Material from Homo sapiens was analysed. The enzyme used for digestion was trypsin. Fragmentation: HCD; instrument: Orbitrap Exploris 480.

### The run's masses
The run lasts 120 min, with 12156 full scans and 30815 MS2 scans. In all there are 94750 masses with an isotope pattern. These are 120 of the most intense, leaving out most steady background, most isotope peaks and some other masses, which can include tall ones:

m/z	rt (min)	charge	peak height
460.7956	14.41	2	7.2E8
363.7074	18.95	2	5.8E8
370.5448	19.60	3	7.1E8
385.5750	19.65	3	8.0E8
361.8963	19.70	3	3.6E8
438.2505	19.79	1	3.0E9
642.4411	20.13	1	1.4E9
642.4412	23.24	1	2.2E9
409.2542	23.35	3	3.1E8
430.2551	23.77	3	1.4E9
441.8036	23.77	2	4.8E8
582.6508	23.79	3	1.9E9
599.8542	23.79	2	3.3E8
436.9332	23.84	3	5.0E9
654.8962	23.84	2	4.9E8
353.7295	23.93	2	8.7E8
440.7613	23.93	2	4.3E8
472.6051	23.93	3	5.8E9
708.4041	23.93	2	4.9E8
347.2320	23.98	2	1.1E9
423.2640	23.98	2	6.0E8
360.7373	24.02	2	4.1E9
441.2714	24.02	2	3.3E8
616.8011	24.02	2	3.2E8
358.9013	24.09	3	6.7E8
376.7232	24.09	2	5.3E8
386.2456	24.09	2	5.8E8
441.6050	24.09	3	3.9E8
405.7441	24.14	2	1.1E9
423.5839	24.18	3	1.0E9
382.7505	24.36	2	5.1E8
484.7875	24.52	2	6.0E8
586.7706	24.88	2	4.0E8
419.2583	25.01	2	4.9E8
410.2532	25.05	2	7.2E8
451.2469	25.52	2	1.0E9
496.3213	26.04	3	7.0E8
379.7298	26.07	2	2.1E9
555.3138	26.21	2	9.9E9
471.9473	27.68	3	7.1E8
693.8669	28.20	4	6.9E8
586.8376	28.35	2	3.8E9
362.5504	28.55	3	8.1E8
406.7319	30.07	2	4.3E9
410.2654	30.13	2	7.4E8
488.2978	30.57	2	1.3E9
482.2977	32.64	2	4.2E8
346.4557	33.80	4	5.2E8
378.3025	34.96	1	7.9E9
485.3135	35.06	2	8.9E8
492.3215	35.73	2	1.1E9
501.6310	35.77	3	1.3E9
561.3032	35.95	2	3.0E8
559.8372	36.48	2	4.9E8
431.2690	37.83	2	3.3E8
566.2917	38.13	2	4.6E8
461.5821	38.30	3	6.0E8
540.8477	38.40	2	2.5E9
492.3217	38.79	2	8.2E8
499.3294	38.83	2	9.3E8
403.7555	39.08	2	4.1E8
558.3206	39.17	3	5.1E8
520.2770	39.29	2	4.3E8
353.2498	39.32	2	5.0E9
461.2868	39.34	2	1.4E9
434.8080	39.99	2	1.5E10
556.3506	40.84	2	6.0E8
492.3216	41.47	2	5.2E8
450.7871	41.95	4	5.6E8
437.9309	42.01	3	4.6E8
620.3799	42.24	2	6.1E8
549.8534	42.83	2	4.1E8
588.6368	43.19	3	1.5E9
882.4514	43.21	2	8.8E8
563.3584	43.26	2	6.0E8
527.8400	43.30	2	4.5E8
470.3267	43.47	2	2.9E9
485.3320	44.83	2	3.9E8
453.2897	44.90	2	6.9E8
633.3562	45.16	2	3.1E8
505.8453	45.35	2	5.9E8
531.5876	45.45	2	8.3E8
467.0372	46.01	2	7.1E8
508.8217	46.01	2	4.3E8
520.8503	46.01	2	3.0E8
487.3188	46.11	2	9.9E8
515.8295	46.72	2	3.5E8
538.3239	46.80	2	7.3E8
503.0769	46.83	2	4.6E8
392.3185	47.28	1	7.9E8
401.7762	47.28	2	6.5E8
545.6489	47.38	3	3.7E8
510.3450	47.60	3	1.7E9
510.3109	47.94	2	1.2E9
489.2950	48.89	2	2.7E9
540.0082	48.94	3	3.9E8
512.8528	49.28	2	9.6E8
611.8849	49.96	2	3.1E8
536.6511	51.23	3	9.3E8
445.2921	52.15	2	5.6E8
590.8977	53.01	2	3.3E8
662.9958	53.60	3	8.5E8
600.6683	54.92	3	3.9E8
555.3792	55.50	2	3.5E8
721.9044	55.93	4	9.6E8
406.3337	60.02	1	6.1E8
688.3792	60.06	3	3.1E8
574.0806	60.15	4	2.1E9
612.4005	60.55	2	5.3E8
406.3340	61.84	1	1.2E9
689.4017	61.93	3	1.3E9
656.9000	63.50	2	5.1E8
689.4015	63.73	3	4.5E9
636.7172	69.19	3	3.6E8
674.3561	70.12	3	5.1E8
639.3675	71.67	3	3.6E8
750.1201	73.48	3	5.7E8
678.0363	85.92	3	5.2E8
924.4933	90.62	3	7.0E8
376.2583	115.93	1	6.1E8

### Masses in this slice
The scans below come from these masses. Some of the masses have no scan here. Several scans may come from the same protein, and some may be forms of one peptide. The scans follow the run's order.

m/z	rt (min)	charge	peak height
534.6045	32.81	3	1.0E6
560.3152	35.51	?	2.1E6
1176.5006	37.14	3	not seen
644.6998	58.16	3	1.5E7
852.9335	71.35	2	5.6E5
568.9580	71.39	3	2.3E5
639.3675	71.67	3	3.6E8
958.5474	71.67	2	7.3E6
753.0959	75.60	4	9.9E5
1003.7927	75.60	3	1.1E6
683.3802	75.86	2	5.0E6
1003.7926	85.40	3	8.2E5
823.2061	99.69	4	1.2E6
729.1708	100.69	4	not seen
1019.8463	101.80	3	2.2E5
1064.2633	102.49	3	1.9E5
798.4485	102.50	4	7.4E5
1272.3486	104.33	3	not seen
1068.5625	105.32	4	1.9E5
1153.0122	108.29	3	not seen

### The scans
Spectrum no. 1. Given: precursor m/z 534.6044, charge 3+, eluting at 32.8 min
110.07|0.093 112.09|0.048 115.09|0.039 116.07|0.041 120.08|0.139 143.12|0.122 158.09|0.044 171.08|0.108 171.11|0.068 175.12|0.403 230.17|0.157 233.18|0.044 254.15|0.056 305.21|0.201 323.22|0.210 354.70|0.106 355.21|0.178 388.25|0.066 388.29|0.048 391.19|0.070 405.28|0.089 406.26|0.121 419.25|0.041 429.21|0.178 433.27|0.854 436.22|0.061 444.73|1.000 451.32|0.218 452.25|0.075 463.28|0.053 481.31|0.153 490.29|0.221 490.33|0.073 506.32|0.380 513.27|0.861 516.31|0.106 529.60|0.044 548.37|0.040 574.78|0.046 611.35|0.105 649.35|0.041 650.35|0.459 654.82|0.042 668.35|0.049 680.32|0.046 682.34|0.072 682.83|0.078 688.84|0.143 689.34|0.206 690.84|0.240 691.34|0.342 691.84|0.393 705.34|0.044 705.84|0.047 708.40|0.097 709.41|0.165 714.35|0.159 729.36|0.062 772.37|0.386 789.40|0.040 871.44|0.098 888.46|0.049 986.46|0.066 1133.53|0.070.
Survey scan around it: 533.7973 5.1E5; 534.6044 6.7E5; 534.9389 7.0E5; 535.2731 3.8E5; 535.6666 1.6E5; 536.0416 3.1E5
Suggested sequence: [+304.2071]-M[+15.9949]FDVGGQRSER
Confidence: 99%
Protein: Guanine nucleotide-binding protein G(i) subunit alpha-2 (GNAI2, P04899) (or a close relative)
Assigned peaks:
mz,ion
444.73,y8²⁺
513.27,precursor-CH4SO³⁺
650.35,b3-CH4SO
175.12,y1
772.37,y7-NH3
305.21,cleaved tag
714.35,b3
120.08,imm F
871.44,y8-NH3
452.25,b1
1133.53,y10-NH3
391.19,y3
986.46,y9-NH3
436.22,y8-NH3²⁺
888.46,y8
112.09,imm R-NH3
705.84,b10-H2O²⁺+i
158.09,y1-NH3
705.34,b10-H2O²⁺
789.40,y7

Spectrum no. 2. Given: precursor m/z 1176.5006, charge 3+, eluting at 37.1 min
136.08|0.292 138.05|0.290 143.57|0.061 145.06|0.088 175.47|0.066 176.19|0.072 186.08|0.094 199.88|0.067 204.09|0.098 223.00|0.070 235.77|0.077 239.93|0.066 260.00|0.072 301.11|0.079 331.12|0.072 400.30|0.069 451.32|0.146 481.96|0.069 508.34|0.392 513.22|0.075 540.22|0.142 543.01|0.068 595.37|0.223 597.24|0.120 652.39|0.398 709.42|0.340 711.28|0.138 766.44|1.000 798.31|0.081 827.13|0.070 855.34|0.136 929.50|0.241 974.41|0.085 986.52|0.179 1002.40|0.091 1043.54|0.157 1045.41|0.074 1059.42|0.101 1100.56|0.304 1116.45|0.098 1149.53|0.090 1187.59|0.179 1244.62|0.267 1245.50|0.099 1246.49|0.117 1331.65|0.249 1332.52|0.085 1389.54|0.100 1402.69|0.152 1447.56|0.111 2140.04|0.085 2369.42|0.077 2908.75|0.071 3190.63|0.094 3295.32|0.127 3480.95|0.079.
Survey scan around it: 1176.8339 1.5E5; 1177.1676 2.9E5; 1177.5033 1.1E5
Suggested sequence: GGSGGSHGGGSGFGGESGGSYGGGEEASGSGGGYGGGSGK[+304.2071]
Confidence: 99%
Protein: Keratin, type I cytoskeletal 9 (KRT9, P35527) (or a close relative), a common contaminant
Assigned peaks:
mz,ion
766.44,y6
652.39,y4
508.34,y2
709.42,y5
1100.56,y10
136.08,imm Y
1244.62,y12
1331.65,y13
929.50,y7
595.37,y3
986.52,y8
1187.59,y11
1043.54,y9
1402.69,y14
451.32,y1
540.22,b7
711.28,b10
855.34,b12
597.24,b8
1059.42,b14
1389.54,b18
1116.45,b15
1002.40,b13
145.06,GS internal
974.41,a13
1332.52,b17
798.31,b11
301.11,GGGE internal
331.12,GGES internal

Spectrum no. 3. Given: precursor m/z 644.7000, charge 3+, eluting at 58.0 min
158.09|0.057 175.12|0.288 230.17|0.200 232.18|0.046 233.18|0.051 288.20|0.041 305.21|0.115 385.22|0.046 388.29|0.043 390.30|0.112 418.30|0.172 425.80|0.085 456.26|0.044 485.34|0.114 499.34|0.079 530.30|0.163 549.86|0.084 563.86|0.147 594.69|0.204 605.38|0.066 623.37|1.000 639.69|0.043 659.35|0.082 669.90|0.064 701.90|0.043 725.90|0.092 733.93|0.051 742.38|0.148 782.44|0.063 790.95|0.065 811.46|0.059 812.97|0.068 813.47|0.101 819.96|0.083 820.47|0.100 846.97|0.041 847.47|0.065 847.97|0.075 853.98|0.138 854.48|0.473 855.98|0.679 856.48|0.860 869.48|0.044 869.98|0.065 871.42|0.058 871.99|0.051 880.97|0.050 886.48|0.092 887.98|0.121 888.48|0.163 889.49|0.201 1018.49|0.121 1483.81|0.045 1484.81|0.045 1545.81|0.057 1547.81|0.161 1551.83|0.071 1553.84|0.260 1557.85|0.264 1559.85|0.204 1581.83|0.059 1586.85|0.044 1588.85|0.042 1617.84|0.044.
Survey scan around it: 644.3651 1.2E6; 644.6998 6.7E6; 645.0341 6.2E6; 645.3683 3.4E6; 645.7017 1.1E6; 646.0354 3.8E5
Suggested sequence: [+304.2071]-IK[+304.2071]FEM[+15.9949]EQNLR
Confidence: 90%
Protein: Keratin, type I cytoskeletal 9 (KRT9, P35527) (or a close relative), a common contaminant
Assigned peaks:
mz,ion
623.37,precursor-CH4SO³⁺
175.12,y1
418.30,b1
530.30,y4
742.38,y6-CH4SO
563.86,b4²⁺
1018.49,y8-CH4SO
305.21,cleaved tag
390.30,a1
425.80,b2²⁺
659.35,y5
499.34,b3²⁺
871.42,y7-CH4SO
158.09,y1-NH3
385.22,y3-NH3
701.90,b6²⁺
288.20,y2

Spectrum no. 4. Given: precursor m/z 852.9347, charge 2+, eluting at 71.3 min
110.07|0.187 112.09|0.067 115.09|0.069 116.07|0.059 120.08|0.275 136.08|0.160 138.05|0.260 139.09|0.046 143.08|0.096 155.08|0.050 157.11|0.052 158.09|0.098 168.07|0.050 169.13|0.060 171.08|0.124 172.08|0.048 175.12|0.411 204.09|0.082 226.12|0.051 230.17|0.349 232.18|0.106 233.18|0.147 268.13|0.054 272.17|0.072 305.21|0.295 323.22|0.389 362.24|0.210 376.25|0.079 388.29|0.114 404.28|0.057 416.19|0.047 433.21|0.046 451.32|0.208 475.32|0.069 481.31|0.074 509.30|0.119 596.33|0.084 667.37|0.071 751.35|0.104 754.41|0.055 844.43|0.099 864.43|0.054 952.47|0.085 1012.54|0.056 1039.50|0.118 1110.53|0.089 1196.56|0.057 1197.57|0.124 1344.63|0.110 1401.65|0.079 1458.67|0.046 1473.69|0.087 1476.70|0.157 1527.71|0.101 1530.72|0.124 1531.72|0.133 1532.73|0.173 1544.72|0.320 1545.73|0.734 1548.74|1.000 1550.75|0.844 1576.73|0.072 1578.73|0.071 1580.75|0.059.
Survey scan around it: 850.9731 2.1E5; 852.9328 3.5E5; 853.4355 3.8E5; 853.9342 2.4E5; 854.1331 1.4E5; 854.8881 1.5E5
Suggested sequence: [+304.2071]-GFSASSLGGGFGGGSR
Confidence: 99%
Protein: Keratin, type I cytoskeletal 9 (KRT9, P35527) (or a close relative), a common contaminant
Assigned peaks:
mz,ion
175.12,y1
305.21,cleaved tag
120.08,imm F
362.24,b1
509.30,b2
751.35,y9
844.43,precursor-NH3²⁺
158.09,y1-NH3
596.33,b3
481.31,a2
667.37,b4
112.09,imm R-NH3
1196.56,y14
754.41,b5
864.43,y10
157.11,y1-H2O
416.19,y5-NH3
433.21,y5

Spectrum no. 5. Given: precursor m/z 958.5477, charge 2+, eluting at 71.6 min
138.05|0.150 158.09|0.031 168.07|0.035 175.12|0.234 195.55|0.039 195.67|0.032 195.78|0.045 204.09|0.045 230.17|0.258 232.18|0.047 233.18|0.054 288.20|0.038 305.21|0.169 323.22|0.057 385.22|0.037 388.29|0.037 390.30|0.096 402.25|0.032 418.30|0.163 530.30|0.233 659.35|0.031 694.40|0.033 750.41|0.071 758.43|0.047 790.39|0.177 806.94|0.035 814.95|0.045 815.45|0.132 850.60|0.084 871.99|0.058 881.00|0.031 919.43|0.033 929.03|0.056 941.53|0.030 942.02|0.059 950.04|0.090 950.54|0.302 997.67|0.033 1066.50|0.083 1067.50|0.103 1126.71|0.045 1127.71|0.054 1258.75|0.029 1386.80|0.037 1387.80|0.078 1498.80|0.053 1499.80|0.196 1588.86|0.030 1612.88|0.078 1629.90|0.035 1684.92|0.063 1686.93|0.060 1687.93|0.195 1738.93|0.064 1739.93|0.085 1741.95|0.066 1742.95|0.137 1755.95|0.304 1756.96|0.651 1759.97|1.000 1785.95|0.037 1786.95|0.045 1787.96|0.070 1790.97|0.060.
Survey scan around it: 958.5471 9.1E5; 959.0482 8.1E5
Compared with scan 3, the neutral mass is about 16.00 Da lighter. Recurring here: that scan's b1, y1, y2, y4 and y5.
Suggested sequence: [+304.2071]-IK[+304.2071]FEMEQNLR
Confidence: 99%
Protein: Keratin, type I cytoskeletal 9 (KRT9, P35527) (or a close relative), a common contaminant
Assigned peaks:
mz,ion
175.12,y1
530.30,y4
790.39,y6
305.21,cleaved tag
418.30,b1
1067.50,y8+i
390.30,a1
950.04,precursor-NH3²⁺
850.60,b2
1066.50,y8
1127.71,b4+i
1498.80,y9
1126.71,b4
814.95,b8²⁺
288.20,y2
1386.80,b6
385.22,y3-NH3
997.67,b3
919.43,y7
402.25,y3
158.09,y1-NH3
659.35,y5

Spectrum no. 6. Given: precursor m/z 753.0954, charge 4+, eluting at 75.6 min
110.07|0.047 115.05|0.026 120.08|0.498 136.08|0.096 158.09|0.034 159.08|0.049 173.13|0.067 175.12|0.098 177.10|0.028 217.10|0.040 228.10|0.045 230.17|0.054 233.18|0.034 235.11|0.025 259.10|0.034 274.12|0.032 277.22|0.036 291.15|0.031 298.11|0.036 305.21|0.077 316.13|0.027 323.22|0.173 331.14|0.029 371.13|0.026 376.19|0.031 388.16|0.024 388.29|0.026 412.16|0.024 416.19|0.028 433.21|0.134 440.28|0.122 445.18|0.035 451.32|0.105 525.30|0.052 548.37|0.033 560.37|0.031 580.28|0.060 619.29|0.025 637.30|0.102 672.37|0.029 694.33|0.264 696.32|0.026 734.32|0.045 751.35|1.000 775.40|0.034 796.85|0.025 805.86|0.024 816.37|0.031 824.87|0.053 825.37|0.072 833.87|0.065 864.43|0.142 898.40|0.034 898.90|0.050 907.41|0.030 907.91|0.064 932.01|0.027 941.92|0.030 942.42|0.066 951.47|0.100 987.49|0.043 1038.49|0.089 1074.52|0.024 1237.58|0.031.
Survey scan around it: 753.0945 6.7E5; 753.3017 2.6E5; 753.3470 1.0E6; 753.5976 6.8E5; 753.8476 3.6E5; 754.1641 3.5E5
Relative to scan 4, this peptide measures about 1304.50 Da heavier. The peaks in common include scan 4's y1, y5, y9 and y10.
Suggested sequence: [+304.2071]-GGGGSFGYSYGGGSGGGFSASSLGGGFGGGSR
Confidence: 90%
Protein: Keratin, type I cytoskeletal 9 (KRT9, P35527) (or a close relative), a common contaminant
Assigned peaks:
mz,ion
751.35,y9
120.08,imm F
694.33,y8
864.43,y10
433.21,y5
637.30,y7
951.47,y11
175.12,y1
136.08,imm Y
1038.49,y12
305.21,cleaved tag
580.28,y6
159.08,SA internal
734.32,y9-NH3
987.49,b8
217.10,SF-H2O internal
259.10,GGGS internal
158.09,y1-NH3
1237.58,b10
376.19,y4
416.19,y5-NH3
115.05,GG internal
235.11,SF internal
619.29,y7-H2O
1074.52,b9

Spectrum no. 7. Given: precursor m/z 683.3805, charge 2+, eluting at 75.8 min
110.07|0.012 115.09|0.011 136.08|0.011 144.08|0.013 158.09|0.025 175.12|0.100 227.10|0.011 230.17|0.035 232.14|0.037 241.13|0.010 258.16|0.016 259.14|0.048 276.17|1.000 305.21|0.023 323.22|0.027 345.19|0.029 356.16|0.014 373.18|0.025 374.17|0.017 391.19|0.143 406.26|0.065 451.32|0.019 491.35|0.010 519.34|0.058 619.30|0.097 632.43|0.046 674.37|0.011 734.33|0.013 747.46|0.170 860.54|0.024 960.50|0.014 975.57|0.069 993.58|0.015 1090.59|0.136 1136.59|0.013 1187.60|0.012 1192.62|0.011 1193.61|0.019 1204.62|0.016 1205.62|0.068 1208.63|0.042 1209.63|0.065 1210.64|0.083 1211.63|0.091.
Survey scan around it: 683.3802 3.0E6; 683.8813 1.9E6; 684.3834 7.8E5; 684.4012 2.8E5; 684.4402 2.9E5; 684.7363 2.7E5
Suggested sequence: [+304.2071]-TLLDIDN[+0.9840]TR
Confidence: 99%
Protein: Keratin, type I cytoskeletal 9 (KRT9, P35527) (or a close relative), a common contaminant
Assigned peaks:
mz,ion
276.17,y2
747.46,b4
391.19,y3
1090.59,b7
175.12,y1
619.30,y5
975.57,b6
406.26,b1
519.34,b2
259.14,y2-NH3
632.43,b3
373.18,y3-H2O
158.09,y1-NH3
860.54,b5
305.21,cleaved tag
374.17,y3-NH3
258.16,y2-H2O
960.50,y8
734.33,y6
674.37,precursor-H2O²⁺
491.35,a2

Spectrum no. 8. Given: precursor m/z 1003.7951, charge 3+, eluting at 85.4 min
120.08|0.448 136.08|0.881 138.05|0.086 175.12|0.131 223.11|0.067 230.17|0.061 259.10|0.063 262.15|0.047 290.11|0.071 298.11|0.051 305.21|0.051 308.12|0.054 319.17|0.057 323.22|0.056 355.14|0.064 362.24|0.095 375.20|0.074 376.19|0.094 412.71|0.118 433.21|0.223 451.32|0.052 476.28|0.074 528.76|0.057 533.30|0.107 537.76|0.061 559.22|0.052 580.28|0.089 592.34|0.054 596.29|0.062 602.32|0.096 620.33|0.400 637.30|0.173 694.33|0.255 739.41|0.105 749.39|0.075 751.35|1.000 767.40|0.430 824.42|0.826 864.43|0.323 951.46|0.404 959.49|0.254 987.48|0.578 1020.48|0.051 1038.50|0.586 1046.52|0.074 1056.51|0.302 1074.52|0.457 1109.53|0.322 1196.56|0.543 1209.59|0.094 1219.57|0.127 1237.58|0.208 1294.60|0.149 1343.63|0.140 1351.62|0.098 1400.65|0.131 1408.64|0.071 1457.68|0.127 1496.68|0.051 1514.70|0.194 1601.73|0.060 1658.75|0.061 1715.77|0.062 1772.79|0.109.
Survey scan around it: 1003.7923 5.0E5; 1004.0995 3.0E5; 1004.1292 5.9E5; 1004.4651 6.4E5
Same neutral mass as scan 6, at another charge, but 10 min later. Shared peaks include that scan's y5, y6, y7, y8, y9, y10, y11 and y12.
Suggested sequence: [+304.2071]-GGGGSFGYSYGGGSGGGFSASSLGGGFGGGSR
Confidence: 99%
Protein: Keratin, type I cytoskeletal 9 (KRT9, P35527) (or a close relative), a common contaminant
Assigned peaks:
mz,ion
751.35,y9
136.08,imm Y
824.42,b7
1038.50,y12
987.48,b8
1196.56,y14
1074.52,b9
120.08,imm F
767.40,b6
951.46,y11
620.33,b5
864.43,y10
1109.53,y13
1056.51,b9-H2O
694.33,y8
959.49,a8
433.21,y5
1237.58,b10
1514.70,y18
637.30,y7
1294.60,b11
1343.63,y15
1400.65,y16
175.12,y1
1219.57,b10-H2O
1457.68,y17
1772.79,y22
533.30,b4
739.41,a6
1351.62,b12
602.32,b5-H2O
362.24,b1
1209.59,a10
376.19,y4
580.28,y6
749.39,b6-H2O
1046.52,a9
476.28,b3
1408.64,b13
290.11,GYS-H2O internal
259.10,GGGS internal
1715.77,y21
1658.75,y20
1601.73,y19
319.17,y3
592.34,a5
308.12,GYS internal
1496.68,y18-H2O
305.21,cleaved tag
1020.48,y12-H2O
262.15,y2

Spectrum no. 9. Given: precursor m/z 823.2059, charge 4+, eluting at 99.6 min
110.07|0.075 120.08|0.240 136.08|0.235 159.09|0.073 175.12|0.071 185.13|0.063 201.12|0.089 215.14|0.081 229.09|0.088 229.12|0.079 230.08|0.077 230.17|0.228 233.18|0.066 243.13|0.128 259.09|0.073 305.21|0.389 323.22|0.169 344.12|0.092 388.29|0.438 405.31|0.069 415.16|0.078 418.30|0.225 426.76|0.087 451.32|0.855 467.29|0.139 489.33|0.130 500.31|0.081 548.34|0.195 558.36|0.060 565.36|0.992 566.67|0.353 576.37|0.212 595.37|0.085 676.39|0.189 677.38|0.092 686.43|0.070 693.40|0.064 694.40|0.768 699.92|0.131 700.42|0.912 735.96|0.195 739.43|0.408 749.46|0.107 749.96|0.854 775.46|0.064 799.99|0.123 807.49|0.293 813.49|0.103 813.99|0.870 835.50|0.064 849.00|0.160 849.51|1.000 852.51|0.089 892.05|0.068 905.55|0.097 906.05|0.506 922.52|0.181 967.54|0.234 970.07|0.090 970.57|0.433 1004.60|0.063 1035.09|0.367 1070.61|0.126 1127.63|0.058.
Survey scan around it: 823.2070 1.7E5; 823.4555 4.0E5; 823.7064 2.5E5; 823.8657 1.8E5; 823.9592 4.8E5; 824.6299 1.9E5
Suggested sequence: [+304.2071]-LASYLDK[+304.2071]VQALEEANNDLENK[+304.2071]
Confidence: 99%
Protein: Keratin, type I cytoskeletal 9 (KRT9, P35527) (or a close relative), a common contaminant
Assigned peaks:
mz,ion
849.51,b10²⁺
565.36,y2
700.42,b7²⁺
813.99,b9²⁺
451.32,y1
749.96,b8²⁺
694.40,y3
906.05,b11²⁺
970.57,b12²⁺
739.43,b4
305.21,cleaved tag
1035.09,b13²⁺
807.49,y4
136.08,imm Y
967.54,b6
418.30,b1
576.37,b3
548.34,y2-NH3
676.39,y3-H2O
922.52,y5
489.33,b2
243.13,LE internal
1070.61,b14²⁺
344.12,NND internal
677.38,y3-NH3
201.12,LD-CO internal
852.51,b5
229.09,NN internal
215.14,LE-CO internal
229.12,LD internal
415.16,ANND internal
230.08,ND internal
259.09,EE internal
775.46,DK[+304.2071]VQ internal
185.13,AL internal
558.36,b3-H2O
1127.63,b15²⁺

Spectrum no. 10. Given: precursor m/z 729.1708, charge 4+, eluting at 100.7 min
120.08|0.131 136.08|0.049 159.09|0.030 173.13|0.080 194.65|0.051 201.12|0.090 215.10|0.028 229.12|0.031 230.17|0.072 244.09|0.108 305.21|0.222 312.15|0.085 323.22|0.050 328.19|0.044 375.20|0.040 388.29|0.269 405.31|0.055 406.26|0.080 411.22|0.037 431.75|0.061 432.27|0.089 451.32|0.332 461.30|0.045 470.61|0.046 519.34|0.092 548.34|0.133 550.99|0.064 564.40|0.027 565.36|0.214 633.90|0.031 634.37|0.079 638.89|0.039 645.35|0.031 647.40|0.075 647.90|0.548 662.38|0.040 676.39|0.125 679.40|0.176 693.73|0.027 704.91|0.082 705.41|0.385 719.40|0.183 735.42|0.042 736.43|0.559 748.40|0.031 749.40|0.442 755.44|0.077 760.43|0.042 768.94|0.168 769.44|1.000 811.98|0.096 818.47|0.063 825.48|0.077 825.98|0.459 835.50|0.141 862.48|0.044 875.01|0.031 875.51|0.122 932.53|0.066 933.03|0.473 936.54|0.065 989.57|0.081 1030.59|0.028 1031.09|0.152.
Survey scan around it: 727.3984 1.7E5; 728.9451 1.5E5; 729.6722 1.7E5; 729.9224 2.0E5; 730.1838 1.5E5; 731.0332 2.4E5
Suggested sequence: [+304.2071]-TIDDLK[+304.2071]DQIVDLTVGNNK[+304.2071]
Confidence: 99%
Protein: Keratin, type I cytoskeletal 9 (KRT9, P35527) (or a close relative), a common contaminant
Assigned peaks:
mz,ion
769.44,b8²⁺
736.43,y4
647.90,b6²⁺
933.03,b11²⁺
825.98,b9²⁺
749.40,b4
705.41,b7²⁺
451.32,y1
305.21,cleaved tag
565.36,y2
719.40,y4-NH3
679.40,y3
1031.09,b13-H2O²⁺
835.50,y5
548.34,y2-NH3
676.39,K[+304.2071]DQ internal
875.51,b10²⁺
244.09,DQ internal
519.34,b2
201.12,TV internal
989.57,b12²⁺
173.13,TV-CO internal
406.26,b1
634.37,b3
936.54,y6
818.47,y5-NH3
862.48,b5
328.19,IVD internal
760.43,b8-H2O²⁺
662.38,y3-NH3
638.89,b6-H2O²⁺
229.12,ID internal
215.10,VD internal

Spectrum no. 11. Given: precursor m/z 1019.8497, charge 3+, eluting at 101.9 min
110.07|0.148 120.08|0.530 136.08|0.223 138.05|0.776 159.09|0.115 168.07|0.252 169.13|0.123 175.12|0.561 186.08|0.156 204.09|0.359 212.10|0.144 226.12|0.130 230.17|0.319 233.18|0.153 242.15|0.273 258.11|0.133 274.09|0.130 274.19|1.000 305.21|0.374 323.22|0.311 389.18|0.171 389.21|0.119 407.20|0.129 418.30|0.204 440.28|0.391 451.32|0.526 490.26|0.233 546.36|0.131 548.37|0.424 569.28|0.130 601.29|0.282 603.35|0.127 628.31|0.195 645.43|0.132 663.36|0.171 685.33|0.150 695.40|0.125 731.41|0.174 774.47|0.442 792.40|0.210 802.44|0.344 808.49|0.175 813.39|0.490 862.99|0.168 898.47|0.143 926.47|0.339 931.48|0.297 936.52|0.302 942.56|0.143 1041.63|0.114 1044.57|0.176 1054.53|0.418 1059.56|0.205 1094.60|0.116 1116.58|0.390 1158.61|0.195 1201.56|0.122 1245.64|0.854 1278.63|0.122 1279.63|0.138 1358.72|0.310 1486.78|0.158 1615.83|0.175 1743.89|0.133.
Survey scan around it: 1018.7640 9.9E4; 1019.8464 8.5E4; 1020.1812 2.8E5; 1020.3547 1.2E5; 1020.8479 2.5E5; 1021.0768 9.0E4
Suggested sequence: [+304.2071]-YC[+57.0215]GQLQM[+15.9949]IQEQISNLEAQITDVR
Confidence: 99%
Protein: Keratin, type I cytoskeletal 9 (KRT9, P35527) (or a close relative), a common contaminant
Assigned peaks:
mz,ion
274.19,y2
1245.64,y11
175.12,y1
813.39,b4
1054.53,b6
440.28,a1
305.21,cleaved tag
802.44,y7
926.47,b5
1358.72,y12
931.48,y8
242.15,QL internal
490.26,y4
136.08,imm Y
628.31,b2
1158.61,y10
1044.57,y9
1615.83,y14
731.41,y6
389.18,LQM[+15.9949] internal
1486.78,y13
685.33,b3
898.47,a5
258.11,QE internal
1743.89,y15
603.35,y5
1201.56,b7
389.21,y3

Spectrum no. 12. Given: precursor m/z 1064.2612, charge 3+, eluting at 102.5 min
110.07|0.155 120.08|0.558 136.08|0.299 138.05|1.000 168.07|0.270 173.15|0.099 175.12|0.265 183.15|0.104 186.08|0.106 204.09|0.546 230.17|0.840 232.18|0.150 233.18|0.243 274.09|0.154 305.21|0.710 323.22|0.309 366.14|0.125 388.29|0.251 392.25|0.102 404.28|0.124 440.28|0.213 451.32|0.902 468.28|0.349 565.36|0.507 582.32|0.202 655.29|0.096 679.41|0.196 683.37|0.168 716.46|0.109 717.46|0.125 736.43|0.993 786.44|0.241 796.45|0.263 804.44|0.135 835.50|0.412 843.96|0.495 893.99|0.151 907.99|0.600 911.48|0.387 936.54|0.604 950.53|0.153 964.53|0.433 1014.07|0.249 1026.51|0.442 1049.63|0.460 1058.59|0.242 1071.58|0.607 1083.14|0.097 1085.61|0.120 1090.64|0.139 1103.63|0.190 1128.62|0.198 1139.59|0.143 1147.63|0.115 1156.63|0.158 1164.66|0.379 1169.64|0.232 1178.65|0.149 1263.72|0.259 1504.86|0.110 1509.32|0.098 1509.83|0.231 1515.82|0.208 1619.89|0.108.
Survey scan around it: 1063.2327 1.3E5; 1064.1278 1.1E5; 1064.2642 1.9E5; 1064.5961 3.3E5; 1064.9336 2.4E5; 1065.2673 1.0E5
Relative to scan 10, the neutral mass is about 277.11 Da heavier. Shared peaks include that scan's y1, y2, y3, y4, y5 and y6. Shifted by that mass: scan 10's b1 to 683.37 (b3 here), b2 to 796.45 (b4 here), b3 to 911.48 (b5 here), b4 to 1026.51 (b6 here), b5 to 1139.59 (b7 here).
Suggested sequence: [+304.2071]-YNTIDDLK[+304.2071]DQIVDLTVGNNK[+304.2071]
Confidence: 99%
Protein: Keratin, type I cytoskeletal 9 (KRT9, P35527) (or a close relative), a common contaminant
Assigned peaks:
mz,ion
736.43,y4
451.32,y1
305.21,cleaved tag
1071.58,b13²⁺
936.54,y6
907.99,b10²⁺
565.36,y2
843.96,b9²⁺
1049.63,y7
1026.51,b6
964.53,b11²⁺
835.50,y5
911.48,b5
1164.66,y8
468.28,b1
136.08,imm Y
796.45,b4
1263.72,y9
1014.07,b12²⁺
1058.59,precursor-NH3³⁺
786.44,b8²⁺
1169.64,b15-H2O²⁺
440.28,a1
582.32,b2
679.41,y3
683.37,b3
1178.65,b15²⁺
1139.59,b7
1147.63,y8-NH3
1504.86,y11
1619.89,y12
1083.14,y14²⁺

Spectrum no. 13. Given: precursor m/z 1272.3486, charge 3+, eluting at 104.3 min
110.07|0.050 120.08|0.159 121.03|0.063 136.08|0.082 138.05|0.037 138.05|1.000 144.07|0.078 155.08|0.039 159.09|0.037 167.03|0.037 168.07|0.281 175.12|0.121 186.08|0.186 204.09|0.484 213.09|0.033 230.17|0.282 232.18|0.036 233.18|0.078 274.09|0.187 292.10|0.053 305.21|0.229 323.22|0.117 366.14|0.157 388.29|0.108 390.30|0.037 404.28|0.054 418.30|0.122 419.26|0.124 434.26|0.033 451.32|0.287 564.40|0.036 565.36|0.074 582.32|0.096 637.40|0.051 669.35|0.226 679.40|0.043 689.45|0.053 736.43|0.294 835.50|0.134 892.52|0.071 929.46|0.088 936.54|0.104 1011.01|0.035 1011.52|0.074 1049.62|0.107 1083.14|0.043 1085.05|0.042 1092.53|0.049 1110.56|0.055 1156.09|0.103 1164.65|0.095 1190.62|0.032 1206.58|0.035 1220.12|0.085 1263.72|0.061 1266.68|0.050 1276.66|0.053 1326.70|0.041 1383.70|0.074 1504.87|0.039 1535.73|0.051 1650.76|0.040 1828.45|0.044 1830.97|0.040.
Compared with scan 12, the neutral mass is about 624.26 Da heavier. The peaks in common include that scan's y4, y5, y6, y7, y8, y9, y11 and y14²⁺. Shifted by that mass, divided by the ion's charge: that scan's b1 to 1092.53 (b6 here), b2 to 1206.58 (b7 here), b5 to 1535.73 (b10 here), b6 to 1650.76 (b11 here), b9²⁺ to 1156.09 (b14²⁺ here).
Suggested sequence: [+304.2071]-NYSPYYNTIDDLK[+304.2071]DQIVDLTVGNNK[+304.2071]
Confidence: 99%
Protein: Keratin, type I cytoskeletal 9 (KRT9, P35527) (or a close relative), a common contaminant
Assigned peaks:
mz,ion
736.43,y4
451.32,y1
305.21,cleaved tag
669.35,b3
835.50,y5
419.26,b1
1049.62,y7
936.54,y6
1156.09,b14²⁺
582.32,b2
1164.65,y8
929.46,b5
1220.12,b15²⁺
136.08,imm Y
565.36,y2
1383.70,b18²⁺
1263.72,y9
1276.66,b16²⁺
1535.73,b10
1266.68,precursor-NH3³⁺
1092.53,b6
1083.14,y14²⁺
679.40,y3
1650.76,b11
1504.87,y11
1206.58,b7

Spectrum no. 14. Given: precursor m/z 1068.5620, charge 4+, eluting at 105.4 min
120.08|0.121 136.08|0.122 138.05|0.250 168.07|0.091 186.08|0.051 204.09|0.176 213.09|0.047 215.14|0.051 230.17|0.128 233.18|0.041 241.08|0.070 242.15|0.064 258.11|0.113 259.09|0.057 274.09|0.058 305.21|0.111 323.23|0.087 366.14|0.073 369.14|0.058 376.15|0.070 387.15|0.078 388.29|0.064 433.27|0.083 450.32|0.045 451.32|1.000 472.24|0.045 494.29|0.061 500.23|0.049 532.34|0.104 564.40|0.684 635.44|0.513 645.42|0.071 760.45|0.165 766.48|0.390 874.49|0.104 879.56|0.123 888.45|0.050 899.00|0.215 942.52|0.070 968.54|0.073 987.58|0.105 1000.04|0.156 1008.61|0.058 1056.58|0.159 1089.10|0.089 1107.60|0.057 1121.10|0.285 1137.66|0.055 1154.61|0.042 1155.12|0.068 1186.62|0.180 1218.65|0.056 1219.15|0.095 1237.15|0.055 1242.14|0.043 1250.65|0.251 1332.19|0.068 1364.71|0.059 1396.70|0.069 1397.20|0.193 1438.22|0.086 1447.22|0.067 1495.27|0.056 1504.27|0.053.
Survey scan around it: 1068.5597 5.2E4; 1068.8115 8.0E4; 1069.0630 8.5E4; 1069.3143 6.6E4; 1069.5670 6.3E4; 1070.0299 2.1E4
Suggested sequence: [+304.2071]-QVLDNLTM[+15.9949]EK[+304.2071]SDLEMQYETLQEELMALK[+304.2071]
Confidence: 99%
Protein: Keratin, type I cytoskeletal 9 (KRT9, P35527) (or a close relative), a common contaminant
Assigned peaks:
mz,ion
451.32,y1
564.40,y2
635.44,y3
766.48,y4
1121.10,b14²⁺
1250.65,b16²⁺
899.00,b10²⁺
1397.20,b18²⁺+i
1186.62,b15²⁺
760.45,b4
1056.58,b13²⁺
1000.04,b12²⁺
879.56,y5
136.08,imm Y
258.11,QE internal
305.21,cleaved tag
987.58,b6
874.49,b5
532.34,b2
1438.22,b19-H2O²⁺
433.27,b1
387.15,QEE internal
645.42,b3
942.52,b11²⁺
241.08,EE-H2O internal
1396.70,b18²⁺
1332.19,b17²⁺
1447.22,b19²⁺
242.15,LQ internal
1364.71,b9
1008.61,y6
369.14,QEE-H2O internal
259.09,EE internal
1137.66,y7
215.14,LT internal
500.23,LQEE internal
472.24,ETLQ internal
1242.14,b16-NH3²⁺

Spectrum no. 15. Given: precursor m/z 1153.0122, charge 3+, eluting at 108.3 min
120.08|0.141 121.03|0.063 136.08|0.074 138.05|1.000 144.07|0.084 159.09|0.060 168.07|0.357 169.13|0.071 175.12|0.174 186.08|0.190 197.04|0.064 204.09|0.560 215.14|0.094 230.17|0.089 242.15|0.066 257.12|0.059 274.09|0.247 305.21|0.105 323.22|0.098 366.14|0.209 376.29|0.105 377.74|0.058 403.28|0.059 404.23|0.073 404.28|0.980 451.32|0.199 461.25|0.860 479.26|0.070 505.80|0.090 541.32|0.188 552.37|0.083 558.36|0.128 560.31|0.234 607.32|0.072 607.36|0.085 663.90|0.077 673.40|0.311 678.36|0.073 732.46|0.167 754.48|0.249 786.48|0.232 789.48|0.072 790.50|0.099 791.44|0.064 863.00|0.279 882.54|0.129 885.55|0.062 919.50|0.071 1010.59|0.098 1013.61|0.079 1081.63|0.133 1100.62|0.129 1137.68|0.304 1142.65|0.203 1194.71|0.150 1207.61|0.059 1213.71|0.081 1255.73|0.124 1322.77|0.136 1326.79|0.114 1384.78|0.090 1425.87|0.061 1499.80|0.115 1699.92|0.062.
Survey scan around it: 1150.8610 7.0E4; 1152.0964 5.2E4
Suggested sequence: [+304.2071]-ALGSVGPVDLLVNNAAVALLQPFLEVTK[+304.2071]
Confidence: 90%
Protein: L-xylulose reductase (DCXR, Q7Z4W1)
Assigned peaks:
mz,ion
1137.68,y7
451.32,y1
732.46,b5
120.08,imm F
1100.62,b9
1326.79,b11
305.21,cleaved tag
552.37,y2
1213.71,b10
789.48,b6
1425.87,b12
Probable co-eluting peptide: [+304.2071]-VPGPVQQALQSAEM[+15.9949]SLDEIEQVILVGGATR [z=3] - y1 175.12, y4 404.23, y5 461.25, b3 558.36, y6 560.31, y7 673.40, b5 754.48, y8 786.48, b6 882.54, y9 885.55, b7 1010.59, y10 1013.61, b8 1081.63, y11 1142.65, b9 1194.71, y12 1255.73, b10 1322.77, y13 1384.78, y14 1499.80, y16 1699.92

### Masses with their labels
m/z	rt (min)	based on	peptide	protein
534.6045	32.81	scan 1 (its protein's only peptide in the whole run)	[+304.2071]-M[+15.9949]FDVGGQRSER	GNAI2 (or a close relative) (rests on one peptide)
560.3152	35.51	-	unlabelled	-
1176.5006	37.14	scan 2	GGSGGSHGGGSGFGGESGGSYGGGEEASGSGGGYGGGSGK[+304.2071]	KRT9 (or a close relative), a contaminant
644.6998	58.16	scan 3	[+304.2071]-IK[+304.2071]FEM[+15.9949]EQNLR	KRT9 (or a close relative), a contaminant
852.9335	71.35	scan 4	[+304.2071]-GFSASSLGGGFGGGSR	KRT9 (or a close relative), a contaminant
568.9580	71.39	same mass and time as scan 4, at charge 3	[+304.2071]-GFSASSLGGGFGGGSR	KRT9 (or a close relative), a contaminant
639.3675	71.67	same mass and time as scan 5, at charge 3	[+304.2071]-IK[+304.2071]FEMEQNLR	KRT9 (or a close relative), a contaminant
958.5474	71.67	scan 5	[+304.2071]-IK[+304.2071]FEMEQNLR	KRT9 (or a close relative), a contaminant
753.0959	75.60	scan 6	[+304.2071]-GGGGSFGYSYGGGSGGGFSASSLGGGFGGGSR	KRT9 (or a close relative), a contaminant
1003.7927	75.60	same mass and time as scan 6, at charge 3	[+304.2071]-GGGGSFGYSYGGGSGGGFSASSLGGGFGGGSR	KRT9 (or a close relative), a contaminant
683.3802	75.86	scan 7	[+304.2071]-TLLDIDN[+0.9840]TR	KRT9 (or a close relative), a contaminant
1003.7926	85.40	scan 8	[+304.2071]-GGGGSFGYSYGGGSGGGFSASSLGGGFGGGSR	KRT9 (or a close relative), a contaminant
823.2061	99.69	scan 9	[+304.2071]-LASYLDK[+304.2071]VQALEEANNDLENK[+304.2071]	KRT9 (or a close relative), a contaminant
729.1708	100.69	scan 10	[+304.2071]-TIDDLK[+304.2071]DQIVDLTVGNNK[+304.2071]	KRT9 (or a close relative), a contaminant
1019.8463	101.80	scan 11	[+304.2071]-YC[+57.0215]GQLQM[+15.9949]IQEQISNLEAQITDVR	KRT9 (or a close relative), a contaminant
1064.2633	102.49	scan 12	[+304.2071]-YNTIDDLK[+304.2071]DQIVDLTVGNNK[+304.2071]	KRT9 (or a close relative), a contaminant
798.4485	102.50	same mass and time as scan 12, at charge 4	[+304.2071]-YNTIDDLK[+304.2071]DQIVDLTVGNNK[+304.2071]	KRT9 (or a close relative), a contaminant
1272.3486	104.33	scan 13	[+304.2071]-NYSPYYNTIDDLK[+304.2071]DQIVDLTVGNNK[+304.2071]	KRT9 (or a close relative), a contaminant
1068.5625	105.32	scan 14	[+304.2071]-QVLDNLTM[+15.9949]EK[+304.2071]SDLEMQYETLQEELMALK[+304.2071]	KRT9 (or a close relative), a contaminant
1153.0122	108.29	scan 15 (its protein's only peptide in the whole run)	[+304.2071]-ALGSVGPVDLLVNNAAVALLQPFLEVTK[+304.2071]	DCXR (rests on one peptide)

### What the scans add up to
- Scans 2, 3, 4, 5, 6, 7, 8, 9, 10, 11, 12, 13 and 14: 11 peptides of Keratin, type I cytoskeletal 9 (KRT9, P35527), a common contaminant. These scans cover residues 64-95, 164-184, 200-233, 241-250, 262-289, 405-427 and 580-619 of its 623 residues.